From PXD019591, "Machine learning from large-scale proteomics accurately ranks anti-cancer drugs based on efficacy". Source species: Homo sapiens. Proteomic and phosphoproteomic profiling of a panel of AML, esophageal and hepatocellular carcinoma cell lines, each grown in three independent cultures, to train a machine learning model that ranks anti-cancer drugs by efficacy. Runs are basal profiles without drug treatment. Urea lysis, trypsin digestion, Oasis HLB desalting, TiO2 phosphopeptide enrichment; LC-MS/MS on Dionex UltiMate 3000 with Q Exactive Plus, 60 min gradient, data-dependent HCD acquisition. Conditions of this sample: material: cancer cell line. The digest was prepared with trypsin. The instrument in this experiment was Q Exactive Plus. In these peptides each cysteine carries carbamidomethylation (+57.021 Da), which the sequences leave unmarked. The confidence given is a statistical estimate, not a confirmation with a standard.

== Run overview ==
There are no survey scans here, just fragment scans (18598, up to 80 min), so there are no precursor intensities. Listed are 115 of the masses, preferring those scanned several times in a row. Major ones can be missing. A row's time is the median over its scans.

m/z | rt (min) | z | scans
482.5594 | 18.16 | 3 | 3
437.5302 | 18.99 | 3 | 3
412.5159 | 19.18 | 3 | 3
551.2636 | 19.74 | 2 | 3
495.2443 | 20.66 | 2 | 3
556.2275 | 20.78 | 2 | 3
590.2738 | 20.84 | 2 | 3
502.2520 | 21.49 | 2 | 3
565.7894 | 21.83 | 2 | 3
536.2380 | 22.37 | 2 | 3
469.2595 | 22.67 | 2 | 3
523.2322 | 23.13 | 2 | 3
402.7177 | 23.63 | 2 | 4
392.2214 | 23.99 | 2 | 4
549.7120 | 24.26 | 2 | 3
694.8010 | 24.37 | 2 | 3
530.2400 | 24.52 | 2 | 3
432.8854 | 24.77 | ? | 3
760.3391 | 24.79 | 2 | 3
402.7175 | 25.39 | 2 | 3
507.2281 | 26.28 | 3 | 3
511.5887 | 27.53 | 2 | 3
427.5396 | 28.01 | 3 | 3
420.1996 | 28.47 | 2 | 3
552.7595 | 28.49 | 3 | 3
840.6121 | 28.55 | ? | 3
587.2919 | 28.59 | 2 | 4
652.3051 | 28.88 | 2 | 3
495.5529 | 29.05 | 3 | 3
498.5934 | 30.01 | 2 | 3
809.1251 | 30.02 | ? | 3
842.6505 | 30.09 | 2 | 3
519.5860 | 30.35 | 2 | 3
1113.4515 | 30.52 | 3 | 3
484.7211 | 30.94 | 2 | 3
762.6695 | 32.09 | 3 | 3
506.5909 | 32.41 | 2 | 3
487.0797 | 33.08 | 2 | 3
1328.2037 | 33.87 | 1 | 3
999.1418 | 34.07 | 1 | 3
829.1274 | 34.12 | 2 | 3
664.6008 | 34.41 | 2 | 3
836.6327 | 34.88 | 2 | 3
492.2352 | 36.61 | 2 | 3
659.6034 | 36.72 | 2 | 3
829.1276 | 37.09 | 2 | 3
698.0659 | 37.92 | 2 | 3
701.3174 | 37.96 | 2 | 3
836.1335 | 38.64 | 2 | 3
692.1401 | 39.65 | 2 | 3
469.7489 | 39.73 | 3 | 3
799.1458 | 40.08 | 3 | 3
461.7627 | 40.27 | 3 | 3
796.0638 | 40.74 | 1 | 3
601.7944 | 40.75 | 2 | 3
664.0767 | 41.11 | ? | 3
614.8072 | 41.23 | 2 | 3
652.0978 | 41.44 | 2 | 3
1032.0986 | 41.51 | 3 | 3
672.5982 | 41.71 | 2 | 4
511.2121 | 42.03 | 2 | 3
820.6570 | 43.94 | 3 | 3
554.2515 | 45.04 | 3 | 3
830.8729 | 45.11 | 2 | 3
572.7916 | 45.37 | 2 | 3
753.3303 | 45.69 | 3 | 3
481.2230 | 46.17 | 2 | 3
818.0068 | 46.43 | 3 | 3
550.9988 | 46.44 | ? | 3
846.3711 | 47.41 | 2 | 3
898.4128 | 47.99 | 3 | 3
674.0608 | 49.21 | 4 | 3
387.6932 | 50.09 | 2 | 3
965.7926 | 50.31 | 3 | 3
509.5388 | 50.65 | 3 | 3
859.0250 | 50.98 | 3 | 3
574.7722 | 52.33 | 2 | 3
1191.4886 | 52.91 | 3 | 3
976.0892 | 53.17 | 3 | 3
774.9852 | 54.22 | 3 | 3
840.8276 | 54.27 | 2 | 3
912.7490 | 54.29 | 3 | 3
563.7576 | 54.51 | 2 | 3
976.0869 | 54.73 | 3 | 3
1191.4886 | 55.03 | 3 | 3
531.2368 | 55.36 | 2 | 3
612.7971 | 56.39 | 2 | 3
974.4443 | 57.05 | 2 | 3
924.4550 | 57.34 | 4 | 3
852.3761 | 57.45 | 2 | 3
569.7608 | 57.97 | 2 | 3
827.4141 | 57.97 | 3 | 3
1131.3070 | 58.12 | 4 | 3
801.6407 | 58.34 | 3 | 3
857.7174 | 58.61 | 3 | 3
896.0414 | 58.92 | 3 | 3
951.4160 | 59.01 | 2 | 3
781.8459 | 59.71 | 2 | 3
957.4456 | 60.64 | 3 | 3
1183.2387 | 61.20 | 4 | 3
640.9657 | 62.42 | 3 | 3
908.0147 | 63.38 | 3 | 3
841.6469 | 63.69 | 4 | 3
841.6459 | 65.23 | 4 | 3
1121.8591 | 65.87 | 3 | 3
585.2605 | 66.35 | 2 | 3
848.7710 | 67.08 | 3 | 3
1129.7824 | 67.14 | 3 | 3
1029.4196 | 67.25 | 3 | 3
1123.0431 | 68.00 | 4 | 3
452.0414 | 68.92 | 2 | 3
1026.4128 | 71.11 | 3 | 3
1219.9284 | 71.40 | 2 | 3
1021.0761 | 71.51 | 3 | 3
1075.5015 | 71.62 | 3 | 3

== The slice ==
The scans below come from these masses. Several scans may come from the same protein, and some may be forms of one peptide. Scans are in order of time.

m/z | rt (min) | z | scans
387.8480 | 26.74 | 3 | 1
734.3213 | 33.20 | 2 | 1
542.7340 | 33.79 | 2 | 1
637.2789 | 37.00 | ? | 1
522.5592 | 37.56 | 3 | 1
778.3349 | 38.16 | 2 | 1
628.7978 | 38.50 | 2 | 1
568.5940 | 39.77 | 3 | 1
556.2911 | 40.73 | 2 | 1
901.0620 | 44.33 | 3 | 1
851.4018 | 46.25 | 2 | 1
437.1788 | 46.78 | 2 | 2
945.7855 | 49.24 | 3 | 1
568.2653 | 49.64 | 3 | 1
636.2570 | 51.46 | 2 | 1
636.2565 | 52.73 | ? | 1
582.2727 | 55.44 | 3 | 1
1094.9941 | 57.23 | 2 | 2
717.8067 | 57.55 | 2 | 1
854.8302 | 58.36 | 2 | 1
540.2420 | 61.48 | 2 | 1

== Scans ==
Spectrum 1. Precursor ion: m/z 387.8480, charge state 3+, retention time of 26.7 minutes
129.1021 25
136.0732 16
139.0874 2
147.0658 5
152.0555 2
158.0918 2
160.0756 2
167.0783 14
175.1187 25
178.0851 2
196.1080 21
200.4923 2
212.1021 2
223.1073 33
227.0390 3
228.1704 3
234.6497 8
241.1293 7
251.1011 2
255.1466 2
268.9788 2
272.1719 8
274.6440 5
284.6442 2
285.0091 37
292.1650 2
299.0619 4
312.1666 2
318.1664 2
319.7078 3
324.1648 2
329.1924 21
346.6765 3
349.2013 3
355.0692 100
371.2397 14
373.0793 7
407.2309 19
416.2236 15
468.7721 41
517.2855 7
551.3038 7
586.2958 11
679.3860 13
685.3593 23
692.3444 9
Fragment ions:
- 175.12: y1
- 272.17: y2
- 329.19: y3
- 416.22: y4
- 251.10: b2
- 158.09: y1-NH3
- 255.15: y2-NH3
- 312.17: y3-NH3
- 586.30: y6-H3PO4
- 685.36: y7-H3PO4
- 407.23: y8-H3PO4^2
- 223.11: a2
- 136.07: immonium Y
Best match: SYKVS[Phospho]TSGPR (moderate); else SYKVST[Phospho]SGPR (very low)

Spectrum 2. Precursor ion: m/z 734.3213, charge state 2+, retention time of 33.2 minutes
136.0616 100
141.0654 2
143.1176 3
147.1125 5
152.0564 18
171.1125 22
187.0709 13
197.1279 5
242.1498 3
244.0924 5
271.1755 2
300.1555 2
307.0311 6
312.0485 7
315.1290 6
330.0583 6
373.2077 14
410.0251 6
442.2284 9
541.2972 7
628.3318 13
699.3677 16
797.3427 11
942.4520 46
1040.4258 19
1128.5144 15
Fragment ions:
- 147.11: y1
- 373.21: y3
- 797.34: y7
- 1040.43: y10
- 171.11: b2
- 242.15: b3
- 442.23: y4-H3PO4
- 541.30: y5-H3PO4
- 628.33: y6-H3PO4
- 699.37: y7-H3PO4
- 942.45: y10-H3PO4
- 1128.51: y12-H3PO4
- 143.12: a2
- 187.07: internal GE
- 244.09: internal GEG
- 315.13: internal GAGE
Best match: LGAGEGGEASVS[Phospho]PEK (very high)

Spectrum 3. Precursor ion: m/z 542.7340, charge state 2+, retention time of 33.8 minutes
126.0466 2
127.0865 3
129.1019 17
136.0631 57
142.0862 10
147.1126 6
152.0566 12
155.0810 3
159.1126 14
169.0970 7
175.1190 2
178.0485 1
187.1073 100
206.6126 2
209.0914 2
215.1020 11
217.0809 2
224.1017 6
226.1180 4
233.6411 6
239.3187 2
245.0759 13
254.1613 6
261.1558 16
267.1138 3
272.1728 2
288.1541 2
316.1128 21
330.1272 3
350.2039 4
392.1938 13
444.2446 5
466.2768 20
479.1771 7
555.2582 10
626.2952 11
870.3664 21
Fragment ions:
- 147.11: y1
- 261.16: y2
- 392.19: y3
- 555.26: y4
- 626.30: y5
- 870.37: y7
- 215.10: b2
- 330.13: b3
- 129.10: y1-H2O
- 187.11: a2
- 217.08: internal DE-CO
- 245.08: internal DE
- 316.11: internal DEA
- 479.18: internal DEAY
Best match: DVDEAYMNK (very high)

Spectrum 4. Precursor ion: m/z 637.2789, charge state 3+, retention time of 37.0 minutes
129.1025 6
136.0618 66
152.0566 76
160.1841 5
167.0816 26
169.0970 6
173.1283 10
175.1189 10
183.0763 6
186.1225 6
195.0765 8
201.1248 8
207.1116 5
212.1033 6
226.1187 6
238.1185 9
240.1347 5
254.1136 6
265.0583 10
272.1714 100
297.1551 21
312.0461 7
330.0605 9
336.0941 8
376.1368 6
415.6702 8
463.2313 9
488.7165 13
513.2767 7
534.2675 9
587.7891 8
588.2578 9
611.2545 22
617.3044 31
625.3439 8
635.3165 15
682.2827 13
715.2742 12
Fragment ions:
- 175.12: y1
- 272.17: y2
- 611.25: y5
- 265.06: b2
- 336.09: b3
- 513.28: y5-H3PO4
- 167.08: b2-H3PO4
- 238.12: b3-H3PO4
- 463.23: b6-H3PO4
- 534.27: b7-H3PO4
- 635.32: b8-H3PO4
- 715.27: b8-H2O
- 169.10: internal PA
- 226.12: internal PAG
- 240.13: internal PAA
- 297.16: internal PAQ
Best match: S[Phospho]PAGPAATPAQAQAAST[Phospho]PR (high); else S[Phospho]PAGPAATPAQAQAAS[Phospho]TPR (very low)

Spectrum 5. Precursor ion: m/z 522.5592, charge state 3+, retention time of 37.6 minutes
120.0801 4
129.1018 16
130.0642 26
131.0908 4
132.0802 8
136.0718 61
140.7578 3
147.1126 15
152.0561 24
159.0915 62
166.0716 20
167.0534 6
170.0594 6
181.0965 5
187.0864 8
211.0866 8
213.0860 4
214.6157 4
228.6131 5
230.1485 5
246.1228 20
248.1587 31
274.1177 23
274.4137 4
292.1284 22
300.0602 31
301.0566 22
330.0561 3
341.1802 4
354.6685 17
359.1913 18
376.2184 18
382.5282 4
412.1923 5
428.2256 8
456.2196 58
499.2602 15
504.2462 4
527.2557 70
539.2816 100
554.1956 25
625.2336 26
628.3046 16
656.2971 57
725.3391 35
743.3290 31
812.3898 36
Fragment ions:
- 147.11: y1
- 248.16: y2
- 376.22: y3
- 539.28: y4
- 812.39: y6
- 554.20: b4
- 625.23: b5
- 129.10: y1-H2O
- 230.15: y2-H2O
- 359.19: y3-NH3
- 354.67: y5-NH3^2
- 456.22: b4-H3PO4
- 228.61: b4-H3PO4^2
- 527.26: b5-H3PO4
- 656.30: b6-H3PO4
- 743.33: b7-H3PO4
- 246.12: internal SW-CO
- 274.12: internal SW
- 292.13: internal YQ
- 159.09: immonium W
Best match: S[Phospho]RTEAESWYQTK (moderate); else SRT[Phospho]EAESWYQTK (very low)

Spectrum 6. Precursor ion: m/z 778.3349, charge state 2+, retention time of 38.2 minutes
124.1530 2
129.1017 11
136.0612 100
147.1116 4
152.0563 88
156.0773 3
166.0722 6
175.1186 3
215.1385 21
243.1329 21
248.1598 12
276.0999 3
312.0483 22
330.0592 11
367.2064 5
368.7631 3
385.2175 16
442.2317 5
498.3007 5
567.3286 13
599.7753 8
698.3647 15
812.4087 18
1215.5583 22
Fragment ions:
- 147.11: y1
- 248.16: y2
- 385.22: y3
- 498.30: y4
- 243.13: b2
- 129.10: y1-H2O
- 367.21: y3-H2O
- 698.36: y6-H3PO4
- 812.41: y7-H3PO4
- 1215.56: y11-H3PO4
- 215.14: a2
- 276.10: internal SGM
Best match: LESGMQNMS[Phospho]IHTK (very high)

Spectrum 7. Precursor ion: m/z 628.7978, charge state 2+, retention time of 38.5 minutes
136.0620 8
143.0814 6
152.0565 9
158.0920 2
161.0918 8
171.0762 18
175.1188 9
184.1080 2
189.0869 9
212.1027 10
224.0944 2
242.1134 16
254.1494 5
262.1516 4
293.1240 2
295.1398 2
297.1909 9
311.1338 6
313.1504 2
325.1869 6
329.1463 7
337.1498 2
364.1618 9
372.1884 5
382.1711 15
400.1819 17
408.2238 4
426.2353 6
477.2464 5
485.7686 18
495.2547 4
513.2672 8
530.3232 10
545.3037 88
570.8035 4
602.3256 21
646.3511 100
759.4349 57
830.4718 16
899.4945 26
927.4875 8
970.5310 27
Fragment ions:
- 175.12: y1
- 262.15: y2
- 545.30: y5
- 646.35: y6
- 759.43: y7
- 830.47: y8
- 189.09: b2
- 158.09: y1-NH3
- 899.49: y9-H3PO4
- 970.53: y10-H3PO4
- 485.77: y10-H3PO4^2
- 171.08: b2-H2O
- 242.11: b3-H2O
- 329.15: b4-H3PO4
- 400.18: b5-H3PO4
- 513.27: b6-H3PO4
- 161.09: a2
Best match: STAS[Phospho]AITPSVSR (very high)

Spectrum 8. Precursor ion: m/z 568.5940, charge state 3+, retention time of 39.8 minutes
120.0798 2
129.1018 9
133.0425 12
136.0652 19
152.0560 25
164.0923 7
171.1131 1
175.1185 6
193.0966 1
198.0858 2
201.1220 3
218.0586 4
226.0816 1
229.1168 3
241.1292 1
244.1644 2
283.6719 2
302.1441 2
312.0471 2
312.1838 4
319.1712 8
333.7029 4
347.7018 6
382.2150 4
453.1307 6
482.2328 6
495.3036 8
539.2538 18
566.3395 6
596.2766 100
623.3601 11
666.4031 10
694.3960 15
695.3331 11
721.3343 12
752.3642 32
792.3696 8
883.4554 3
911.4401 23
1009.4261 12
Fragment ions:
- 175.12: y1
- 319.17: y3
- 482.23: y4
- 539.25: y5
- 596.28: y6
- 752.36: y8
- 721.33: b7
- 792.37: b8
- 1009.43: b10
- 302.14: y3-NH3
- 382.22: b4-H3PO4
- 495.30: b5-H3PO4
- 566.34: b6-H3PO4
- 283.67: b6-H3PO4^2
- 623.36: b7-H3PO4
- 312.18: b7-H3PO4^2
- 694.40: b8-H3PO4
- 347.70: b8-H3PO4^2
- 911.44: b10-H3PO4
- 218.06: internal CG
- 133.04: immonium C(cam)
Best match: GRVS[Phospho]LAGACGVGGYGSR (very high)

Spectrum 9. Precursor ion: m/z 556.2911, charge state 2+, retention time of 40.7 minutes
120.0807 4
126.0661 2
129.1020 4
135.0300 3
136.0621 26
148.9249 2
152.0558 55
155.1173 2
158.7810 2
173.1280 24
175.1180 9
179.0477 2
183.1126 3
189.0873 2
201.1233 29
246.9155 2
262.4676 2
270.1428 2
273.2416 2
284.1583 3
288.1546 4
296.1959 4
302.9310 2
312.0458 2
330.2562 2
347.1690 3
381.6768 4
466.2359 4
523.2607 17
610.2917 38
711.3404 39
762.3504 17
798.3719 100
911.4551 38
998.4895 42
Fragment ions:
- 175.12: y1
- 466.24: y4
- 523.26: y5
- 610.29: y6
- 711.34: y7
- 798.37: y8
- 911.46: y9
- 998.49: y10
- 201.12: b2
- 347.17: y7-H2O^2
- 183.11: b2-H2O
- 296.20: b3-H2O
- 173.13: a2
- 189.09: internal ST
- 270.14: internal SIS-H2O
- 288.15: internal SIS
- 120.08: immonium F
Best match: ISISTSGGSFR (very high)

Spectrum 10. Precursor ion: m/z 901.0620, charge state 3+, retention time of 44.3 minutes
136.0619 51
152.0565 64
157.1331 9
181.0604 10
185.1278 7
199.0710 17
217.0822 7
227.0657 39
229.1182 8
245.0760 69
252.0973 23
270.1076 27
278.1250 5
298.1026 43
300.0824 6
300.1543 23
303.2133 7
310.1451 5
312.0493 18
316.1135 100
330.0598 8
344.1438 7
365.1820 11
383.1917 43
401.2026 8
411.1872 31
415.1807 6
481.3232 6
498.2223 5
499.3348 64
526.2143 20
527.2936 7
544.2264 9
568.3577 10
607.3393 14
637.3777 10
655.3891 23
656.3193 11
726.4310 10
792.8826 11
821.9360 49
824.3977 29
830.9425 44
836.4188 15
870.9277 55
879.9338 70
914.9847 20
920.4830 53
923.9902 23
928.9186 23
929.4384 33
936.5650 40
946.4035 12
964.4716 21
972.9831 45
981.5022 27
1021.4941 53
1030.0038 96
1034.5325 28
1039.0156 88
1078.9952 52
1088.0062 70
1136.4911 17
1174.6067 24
Fragment ions:
- 303.21: y2
- 499.33: y4
- 824.40: y7
- 1034.53: y9
- 928.92: y17^2
- 245.08: b2
- 316.11: b3
- 544.23: b5
- 481.32: y4-H2O
- 568.36: y5-H3PO4
- 655.39: y6-H3PO4
- 726.43: y7-H3PO4
- 936.57: y9-H3PO4
- 1174.61: y11-H3PO4
- 836.42: y16-H3PO4^2
- 879.93: y17-H3PO4^2
- 972.98: y19-H3PO4^2
- 1088.01: y21-H3PO4^2
- 227.07: b2-H2O
- 298.10: b3-H2O
- 411.19: b4-H2O
- 526.21: b5-H2O
- 217.08: a2
- 157.13: internal AL-CO
- 185.13: internal AL
- 229.12: internal LD
- 300.15: internal DAL
- 344.14: internal LDD
- 415.18: internal DALD
Best match: EDALDDSVSSSSVHAS[Phospho]PLASS[Phospho]PVRK (high)

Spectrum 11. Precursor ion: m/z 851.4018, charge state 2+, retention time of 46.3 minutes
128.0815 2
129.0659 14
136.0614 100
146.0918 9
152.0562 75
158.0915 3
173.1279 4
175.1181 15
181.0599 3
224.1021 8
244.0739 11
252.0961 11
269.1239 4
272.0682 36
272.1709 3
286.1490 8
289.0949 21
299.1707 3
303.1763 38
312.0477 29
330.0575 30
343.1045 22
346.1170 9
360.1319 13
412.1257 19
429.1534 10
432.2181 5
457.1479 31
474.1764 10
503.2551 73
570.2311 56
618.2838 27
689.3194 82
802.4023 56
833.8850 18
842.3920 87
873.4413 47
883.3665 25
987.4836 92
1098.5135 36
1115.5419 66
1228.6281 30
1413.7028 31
Fragment ions:
- 175.12: y1
- 303.18: y2
- 432.22: y3
- 503.26: y4
- 618.28: y5
- 689.32: y6
- 802.40: y7
- 873.44: y8
- 987.48: y9
- 1115.54: y10
- 1228.63: y11
- 1413.70: y13
- 289.09: b2
- 360.13: b3
- 474.18: b4
- 158.09: y1-NH3
- 286.15: y2-NH3
- 1098.51: y10-NH3
- 272.07: b2-NH3
- 343.10: b3-NH3
- 457.15: b4-NH3
- 570.23: b5-NH3
- 883.37: b8-NH3
- 842.39: precursor-H2O^2
- 299.17: internal ANL
- 346.12: internal CAN
Best match: QCANLQNAIADAEQR (very high)

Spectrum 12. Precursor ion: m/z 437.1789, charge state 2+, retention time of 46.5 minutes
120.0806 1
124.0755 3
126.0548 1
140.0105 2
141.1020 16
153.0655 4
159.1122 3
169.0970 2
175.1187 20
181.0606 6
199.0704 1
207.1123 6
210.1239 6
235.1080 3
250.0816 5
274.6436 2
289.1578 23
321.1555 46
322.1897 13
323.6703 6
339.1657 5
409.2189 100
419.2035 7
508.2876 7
Fragment ions:
- 175.12: y1
- 322.19: y2
- 409.22: y3
- 508.29: y4
- 199.07: b2
- 289.16: y5-H3PO4^2
- 181.06: b2-H2O
- 207.11: internal SF-CO
- 235.11: internal SF
- 120.08: immonium F
Best match: [Gln->pyro-Glu]-QSS[Phospho]VSFR (high); else [Gln->pyro-Glu]-QS[Phospho]SVSFR (very low)

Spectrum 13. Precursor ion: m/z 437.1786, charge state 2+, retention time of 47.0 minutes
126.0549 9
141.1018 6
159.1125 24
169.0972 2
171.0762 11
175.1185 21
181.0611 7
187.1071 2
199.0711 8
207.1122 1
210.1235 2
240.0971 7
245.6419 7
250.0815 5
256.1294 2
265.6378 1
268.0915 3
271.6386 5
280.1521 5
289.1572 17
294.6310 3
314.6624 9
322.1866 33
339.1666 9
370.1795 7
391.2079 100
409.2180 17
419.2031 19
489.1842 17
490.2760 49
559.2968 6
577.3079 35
The same precursor as scan 12. A modification may sit on another residue here, which would move the fragments between the two sites. The peaks in common include that scan's b2, y1 and y2.
Fragment ions:
- 175.12: y1
- 322.19: y2
- 489.18: y3
- 294.63: y4^2
- 199.07: b2
- 391.21: y3-H3PO4
- 490.28: y4-H3PO4
- 245.64: y4-H3PO4^2
- 577.31: y5-H3PO4
- 289.16: y5-H3PO4^2
- 181.06: b2-H2O
- 268.09: b3-H2O
- 171.08: a2
- 159.11: internal SV-CO
- 169.10: internal SV-H2O
- 187.11: internal SV
Best match: [Gln->pyro-Glu]-QSSVS[Phospho]FR (very high)

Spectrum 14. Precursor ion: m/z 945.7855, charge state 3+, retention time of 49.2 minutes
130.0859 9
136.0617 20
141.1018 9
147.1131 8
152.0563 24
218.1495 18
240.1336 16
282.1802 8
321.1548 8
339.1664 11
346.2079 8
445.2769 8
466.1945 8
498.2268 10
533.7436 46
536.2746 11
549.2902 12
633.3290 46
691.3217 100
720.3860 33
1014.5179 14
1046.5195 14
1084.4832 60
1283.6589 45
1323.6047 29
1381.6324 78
Fragment ions:
- 147.11: y1
- 218.15: y2
- 346.21: y3
- 445.28: y4
- 720.39: y7
- 1381.63: y13
- 691.32: y13^2
- 1084.48: b11
- 130.09: y1-NH3
- 1014.52: y10-H3PO4
- 1283.66: y13-H3PO4
- 466.19: b5-NH3
- 1323.60: b14-H2O
- 282.18: internal LPA
Best match: QEGPATQVDSAVGTLPATS[Phospho]PQSTSVQAK (high)

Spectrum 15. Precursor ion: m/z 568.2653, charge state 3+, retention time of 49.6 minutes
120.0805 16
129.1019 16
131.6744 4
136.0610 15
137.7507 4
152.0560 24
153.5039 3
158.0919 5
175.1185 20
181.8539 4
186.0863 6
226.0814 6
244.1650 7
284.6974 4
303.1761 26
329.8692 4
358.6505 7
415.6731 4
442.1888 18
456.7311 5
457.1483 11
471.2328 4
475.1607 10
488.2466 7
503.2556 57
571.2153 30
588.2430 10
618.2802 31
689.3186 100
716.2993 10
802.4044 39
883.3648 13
Compared with scan 11, this peptide measures about 0.99 Da heavier. Shared peaks include that scan's y1, y2, y4, y5, y6 and y7. Shifted by that mass: that scan's b4 to 475.16.
Fragment ions:
- 175.12: y1
- 303.18: y2
- 503.26: y4
- 618.28: y5
- 689.32: y6
- 802.40: y7
- 475.16: b4
- 588.24: b5
- 716.30: b6
- 158.09: y1-NH3
- 457.15: b4-H2O
- 571.22: b5-NH3
- 883.36: b8-H2O
- 186.09: internal NA
Best match: QCAN[Deamidated]LQNAIADAEQR (high); else Q[Deamidated]CANLQNAIADAEQR (very low)

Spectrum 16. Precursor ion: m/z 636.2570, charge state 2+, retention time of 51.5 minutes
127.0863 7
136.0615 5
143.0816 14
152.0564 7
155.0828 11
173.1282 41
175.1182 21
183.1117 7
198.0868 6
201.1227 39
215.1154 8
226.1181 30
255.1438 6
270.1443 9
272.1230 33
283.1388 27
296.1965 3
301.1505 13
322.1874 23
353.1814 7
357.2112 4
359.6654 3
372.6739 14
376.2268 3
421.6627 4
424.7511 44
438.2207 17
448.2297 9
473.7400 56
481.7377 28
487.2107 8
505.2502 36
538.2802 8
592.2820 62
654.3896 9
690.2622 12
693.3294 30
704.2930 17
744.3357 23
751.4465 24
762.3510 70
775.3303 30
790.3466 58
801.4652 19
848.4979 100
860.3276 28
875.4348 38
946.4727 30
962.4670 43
Fragment ions:
- 175.12: y1
- 322.19: y2
- 690.26: y6
- 201.12: b2
- 448.23: y4-H3PO4
- 505.25: y5-H3PO4
- 592.28: y6-H3PO4
- 693.33: y7-H3PO4
- 860.33: y8-H3PO4
- 487.21: y9-H3PO4^2
- 183.11: b2-H2O
- 296.20: b3-H2O
- 173.13: a2
Best match: ISIS[Phospho]TSGGS[Phospho]FR (very high)

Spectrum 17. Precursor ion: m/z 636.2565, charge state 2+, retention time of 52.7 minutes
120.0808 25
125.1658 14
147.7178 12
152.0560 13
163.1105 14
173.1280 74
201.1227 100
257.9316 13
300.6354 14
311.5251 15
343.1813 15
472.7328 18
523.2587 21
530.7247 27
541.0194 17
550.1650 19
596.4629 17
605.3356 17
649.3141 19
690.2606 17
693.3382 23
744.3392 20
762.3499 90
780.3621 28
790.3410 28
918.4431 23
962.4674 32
Fragment ions:
- 523.26: y5
- 690.26: y6
- 693.34: y7-H3PO4
- 780.36: y8-H3PO4
- 530.72: y10-H3PO4^2
- 120.08: immonium F
Best match: IS[Phospho]ISTS[Phospho]GGSFR (low); else ISIS[Phospho]TS[Phospho]GGSFR (very low); else IS[Phospho]ISTSGGS[Phospho]FR (very low)

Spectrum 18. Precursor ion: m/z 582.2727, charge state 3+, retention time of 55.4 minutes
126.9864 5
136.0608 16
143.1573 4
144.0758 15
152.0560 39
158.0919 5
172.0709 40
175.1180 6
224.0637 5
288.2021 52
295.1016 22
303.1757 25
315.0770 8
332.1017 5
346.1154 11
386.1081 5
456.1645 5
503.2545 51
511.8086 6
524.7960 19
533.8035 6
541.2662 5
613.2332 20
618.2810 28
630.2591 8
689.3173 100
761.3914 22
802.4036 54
Relative to scan 11, the neutral mass is about 43.01 Da heavier. Recurring here: that scan's y1, y2, y4, y5, y6 and y7. Moved by the same mass: scan 11's b2 to 332.10.
Fragment ions:
- 175.12: y1
- 303.18: y2
- 503.25: y4
- 618.28: y5
- 689.32: y6
- 802.40: y7
- 172.07: b1
- 332.10: b2
- 630.26: b5
- 158.09: y1-NH3
- 315.08: b2-NH3
- 386.11: b3-NH3
- 613.23: b5-NH3
- 144.08: a1
- 346.12: internal CAN
Best match: [Carbamyl]-QCANLQNAIADAEQR (high)

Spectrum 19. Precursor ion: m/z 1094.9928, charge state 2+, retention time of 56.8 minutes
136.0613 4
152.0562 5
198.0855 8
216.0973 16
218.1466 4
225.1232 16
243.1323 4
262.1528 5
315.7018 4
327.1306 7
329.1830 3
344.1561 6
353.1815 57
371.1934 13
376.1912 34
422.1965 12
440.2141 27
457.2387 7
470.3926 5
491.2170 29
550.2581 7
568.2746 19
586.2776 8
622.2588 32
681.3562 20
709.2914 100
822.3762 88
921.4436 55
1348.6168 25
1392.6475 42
Fragment ions:
- 262.15: y2
- 376.19: y3
- 491.22: y4
- 622.26: y5
- 709.29: y6
- 822.38: y7
- 921.44: y8
- 243.13: b2
- 371.19: b3
- 586.28: b5
- 1392.65: y13-H3PO4
- 225.12: b2-H2O
- 353.18: b3-H2O
- 440.21: b4-H2O
- 568.27: b5-H2O
- 681.36: b6-H2O
- 198.09: internal QS-H2O
- 216.10: internal QS
- 329.18: internal LQS
- 344.16: internal QSQ
- 457.24: internal LQSQ
Best match: ELQSQISDT[Phospho]SVVLSMDNSR (low); else ELQSQISDTS[Phospho]VVLSMDNSR (low); else ELQSQIS[Phospho]DTSVVLSMDNSR (very low)

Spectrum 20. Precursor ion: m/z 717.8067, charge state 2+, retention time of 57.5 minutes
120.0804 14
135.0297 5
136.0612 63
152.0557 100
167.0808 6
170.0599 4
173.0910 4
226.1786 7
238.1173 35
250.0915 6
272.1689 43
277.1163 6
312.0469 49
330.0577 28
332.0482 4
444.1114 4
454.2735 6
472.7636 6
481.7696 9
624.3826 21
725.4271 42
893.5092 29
Fragment ions:
- 272.17: y2
- 277.12: b2
- 444.11: b3
- 454.27: y4-H3PO4
- 624.38: y6-H3PO4
- 725.43: y7-H3PO4
- 893.51: y9-H3PO4
- 120.08: immonium F
Best match: FES[Phospho]PATGILS[Phospho]PR (very high)

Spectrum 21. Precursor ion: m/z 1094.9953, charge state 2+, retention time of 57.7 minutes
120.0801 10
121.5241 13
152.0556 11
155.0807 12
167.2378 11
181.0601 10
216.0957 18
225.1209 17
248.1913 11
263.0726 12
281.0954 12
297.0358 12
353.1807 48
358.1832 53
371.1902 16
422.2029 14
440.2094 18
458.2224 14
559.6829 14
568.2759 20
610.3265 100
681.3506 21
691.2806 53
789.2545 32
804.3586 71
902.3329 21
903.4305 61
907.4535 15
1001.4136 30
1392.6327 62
Fragment ions:
- 789.25: y6
- 902.33: y7
- 1001.41: y8
- 371.19: b3
- 458.22: b4
- 358.18: y3-H3PO4
- 691.28: y6-H3PO4
- 804.36: y7-H3PO4
- 903.43: y8-H3PO4
- 1392.63: y13-H3PO4
- 225.12: b2-H2O
- 353.18: b3-H2O
- 440.21: b4-H2O
- 568.28: b5-H2O
- 681.35: b6-H2O
- 216.10: internal QS
Best match: ELQSQISDTSVVLSMDNS[Phospho]R (high)

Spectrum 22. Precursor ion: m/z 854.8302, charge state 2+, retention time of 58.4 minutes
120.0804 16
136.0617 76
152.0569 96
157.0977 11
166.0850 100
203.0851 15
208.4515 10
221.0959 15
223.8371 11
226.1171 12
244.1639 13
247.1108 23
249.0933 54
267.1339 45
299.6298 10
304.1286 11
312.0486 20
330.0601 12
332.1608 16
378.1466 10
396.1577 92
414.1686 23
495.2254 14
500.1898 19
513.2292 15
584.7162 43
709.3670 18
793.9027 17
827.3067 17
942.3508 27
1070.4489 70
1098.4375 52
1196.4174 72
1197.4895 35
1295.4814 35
Fragment ions:
- 166.09: y1
- 267.13: y2
- 414.17: y3
- 513.23: y4
- 1196.42: b11
- 1295.48: b12
- 396.16: y3-H2O
- 495.23: y4-H2O
- 942.35: b9-H3PO4
- 500.19: b10-H3PO4^2
- 1098.44: b11-H3PO4
- 1197.49: b12-H3PO4
- 157.10: internal GV
- 247.11: internal VM[Oxidation]
- 120.08: immonium F
Best match: AGDRNS[Phospho]EDDGVVM[Oxidation]TF (high)

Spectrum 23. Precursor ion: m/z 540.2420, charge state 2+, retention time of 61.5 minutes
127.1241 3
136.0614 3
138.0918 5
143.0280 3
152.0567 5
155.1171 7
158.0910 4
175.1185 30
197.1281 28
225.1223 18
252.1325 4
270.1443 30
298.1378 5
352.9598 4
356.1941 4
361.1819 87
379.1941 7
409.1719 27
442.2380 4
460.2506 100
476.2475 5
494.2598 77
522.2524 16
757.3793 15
Fragment ions:
- 175.12: y1
- 361.18: y3
- 460.25: y4
- 225.12: b2
- 158.09: y1-NH3
- 442.24: y4-H2O
- 757.38: y7-H3PO4
- 379.19: y7-H3PO4^2
- 409.17: b4-H3PO4
- 522.25: b5-H3PO4
- 197.13: a2
Best match: [Gln->pyro-Glu]-QLDS[Phospho]IVGER (very high)

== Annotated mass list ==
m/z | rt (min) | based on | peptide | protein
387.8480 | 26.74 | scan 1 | SYKVS[Phospho]TSGPR (site uncertain) | KRT8 (or a close relative)
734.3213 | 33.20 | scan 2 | LGAGEGGEASVS[Phospho]PEK | TCOF1
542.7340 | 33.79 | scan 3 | DVDEAYMNK | KRT8 (or a close relative)
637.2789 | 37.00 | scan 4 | S[Phospho]PAGPAATPAQAQAAST[Phospho]PR (site uncertain) | TCOF1
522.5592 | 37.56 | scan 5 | S[Phospho]RTEAESWYQTK (site uncertain) | KRT5 (or a close relative), a contaminant
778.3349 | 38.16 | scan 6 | LESGMQNMS[Phospho]IHTK | KRT8 (or a close relative)
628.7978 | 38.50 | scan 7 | STAS[Phospho]AITPSVSR | KRT5 (or a close relative), a contaminant
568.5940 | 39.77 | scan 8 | GRVS[Phospho]LAGACGVGGYGSR | KRT5 (or a close relative), a contaminant
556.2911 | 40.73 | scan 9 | ISISTSGGSFR | KRT5 (or a close relative), a contaminant
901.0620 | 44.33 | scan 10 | EDALDDSVSSSSVHAS[Phospho]PLASS[Phospho]PVRK | RANBP2 (or a close relative)
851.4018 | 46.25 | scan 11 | QCANLQNAIADAEQR | KRT5 (or a close relative), a contaminant
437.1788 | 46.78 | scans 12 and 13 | [Gln->pyro-Glu]-QSSVS[Phospho]FR | KRT5 (or a close relative), a contaminant
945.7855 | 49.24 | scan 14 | QEGPATQVDSAVGTLPATS[Phospho]PQSTSVQAK | a variant or close relative of TCOF1
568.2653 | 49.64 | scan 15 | QCAN[Deamidated]LQNAIADAEQR (site uncertain) | KRT5 (or a close relative), a contaminant
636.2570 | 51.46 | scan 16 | ISIS[Phospho]TSGGS[Phospho]FR | KRT5 (or a close relative), a contaminant
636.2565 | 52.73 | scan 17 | IS[Phospho]ISTS[Phospho]GGSFR (only a guess) | KRT5 (or a close relative), a contaminant, if the peptide is right
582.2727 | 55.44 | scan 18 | [Carbamyl]-QCANLQNAIADAEQR | KRT5 (or a close relative), a contaminant
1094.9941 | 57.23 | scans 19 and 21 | ELQSQISDTSVVLSMDNS[Phospho]R | KRT8 (or a close relative)
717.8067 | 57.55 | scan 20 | FES[Phospho]PATGILS[Phospho]PR | RANBP2
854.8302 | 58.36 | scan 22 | AGDRNS[Phospho]EDDGVVM[Oxidation]TF | AATF
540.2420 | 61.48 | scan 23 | [Gln->pyro-Glu]-QLDS[Phospho]IVGER | KRT5 (or a close relative), a contaminant

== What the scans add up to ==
- Scans 1, 3, 6, 19 and 21: 4 peptides of Keratin, type II cytoskeletal 8 (KRT8, P05787). These scans cover residues 9-18, 199-207, 234-252 and 402-414 of its 483 residues. 1 of the peptides could also come from a close relative.
- Scans 2, 4 and 14: 3 peptides of Treacle protein (TCOF1, Q13428) or of its close relatives.
- Scans 5, 7, 8, 9, 11, 12, 13, 15, 16, 18 and 23: 7 peptides of Keratin, type II cytoskeletal 5 (KRT5, P13647), a common contaminant. These scans cover residues 4-10, 18-29, 47-63, 74-84, 229-237, 353-364 and 406-420 of its 590 residues. 1 of the peptides could also come from a close relative. Scan 17 may belong here too.
- Scans 10 and 20: 2 peptides of E3 SUMO-protein ligase RanBP2 (RANBP2, P49792). These scans cover residues 946-957 and 2231-2255 of its 3224 residues. 1 of the peptides could also come from a close relative.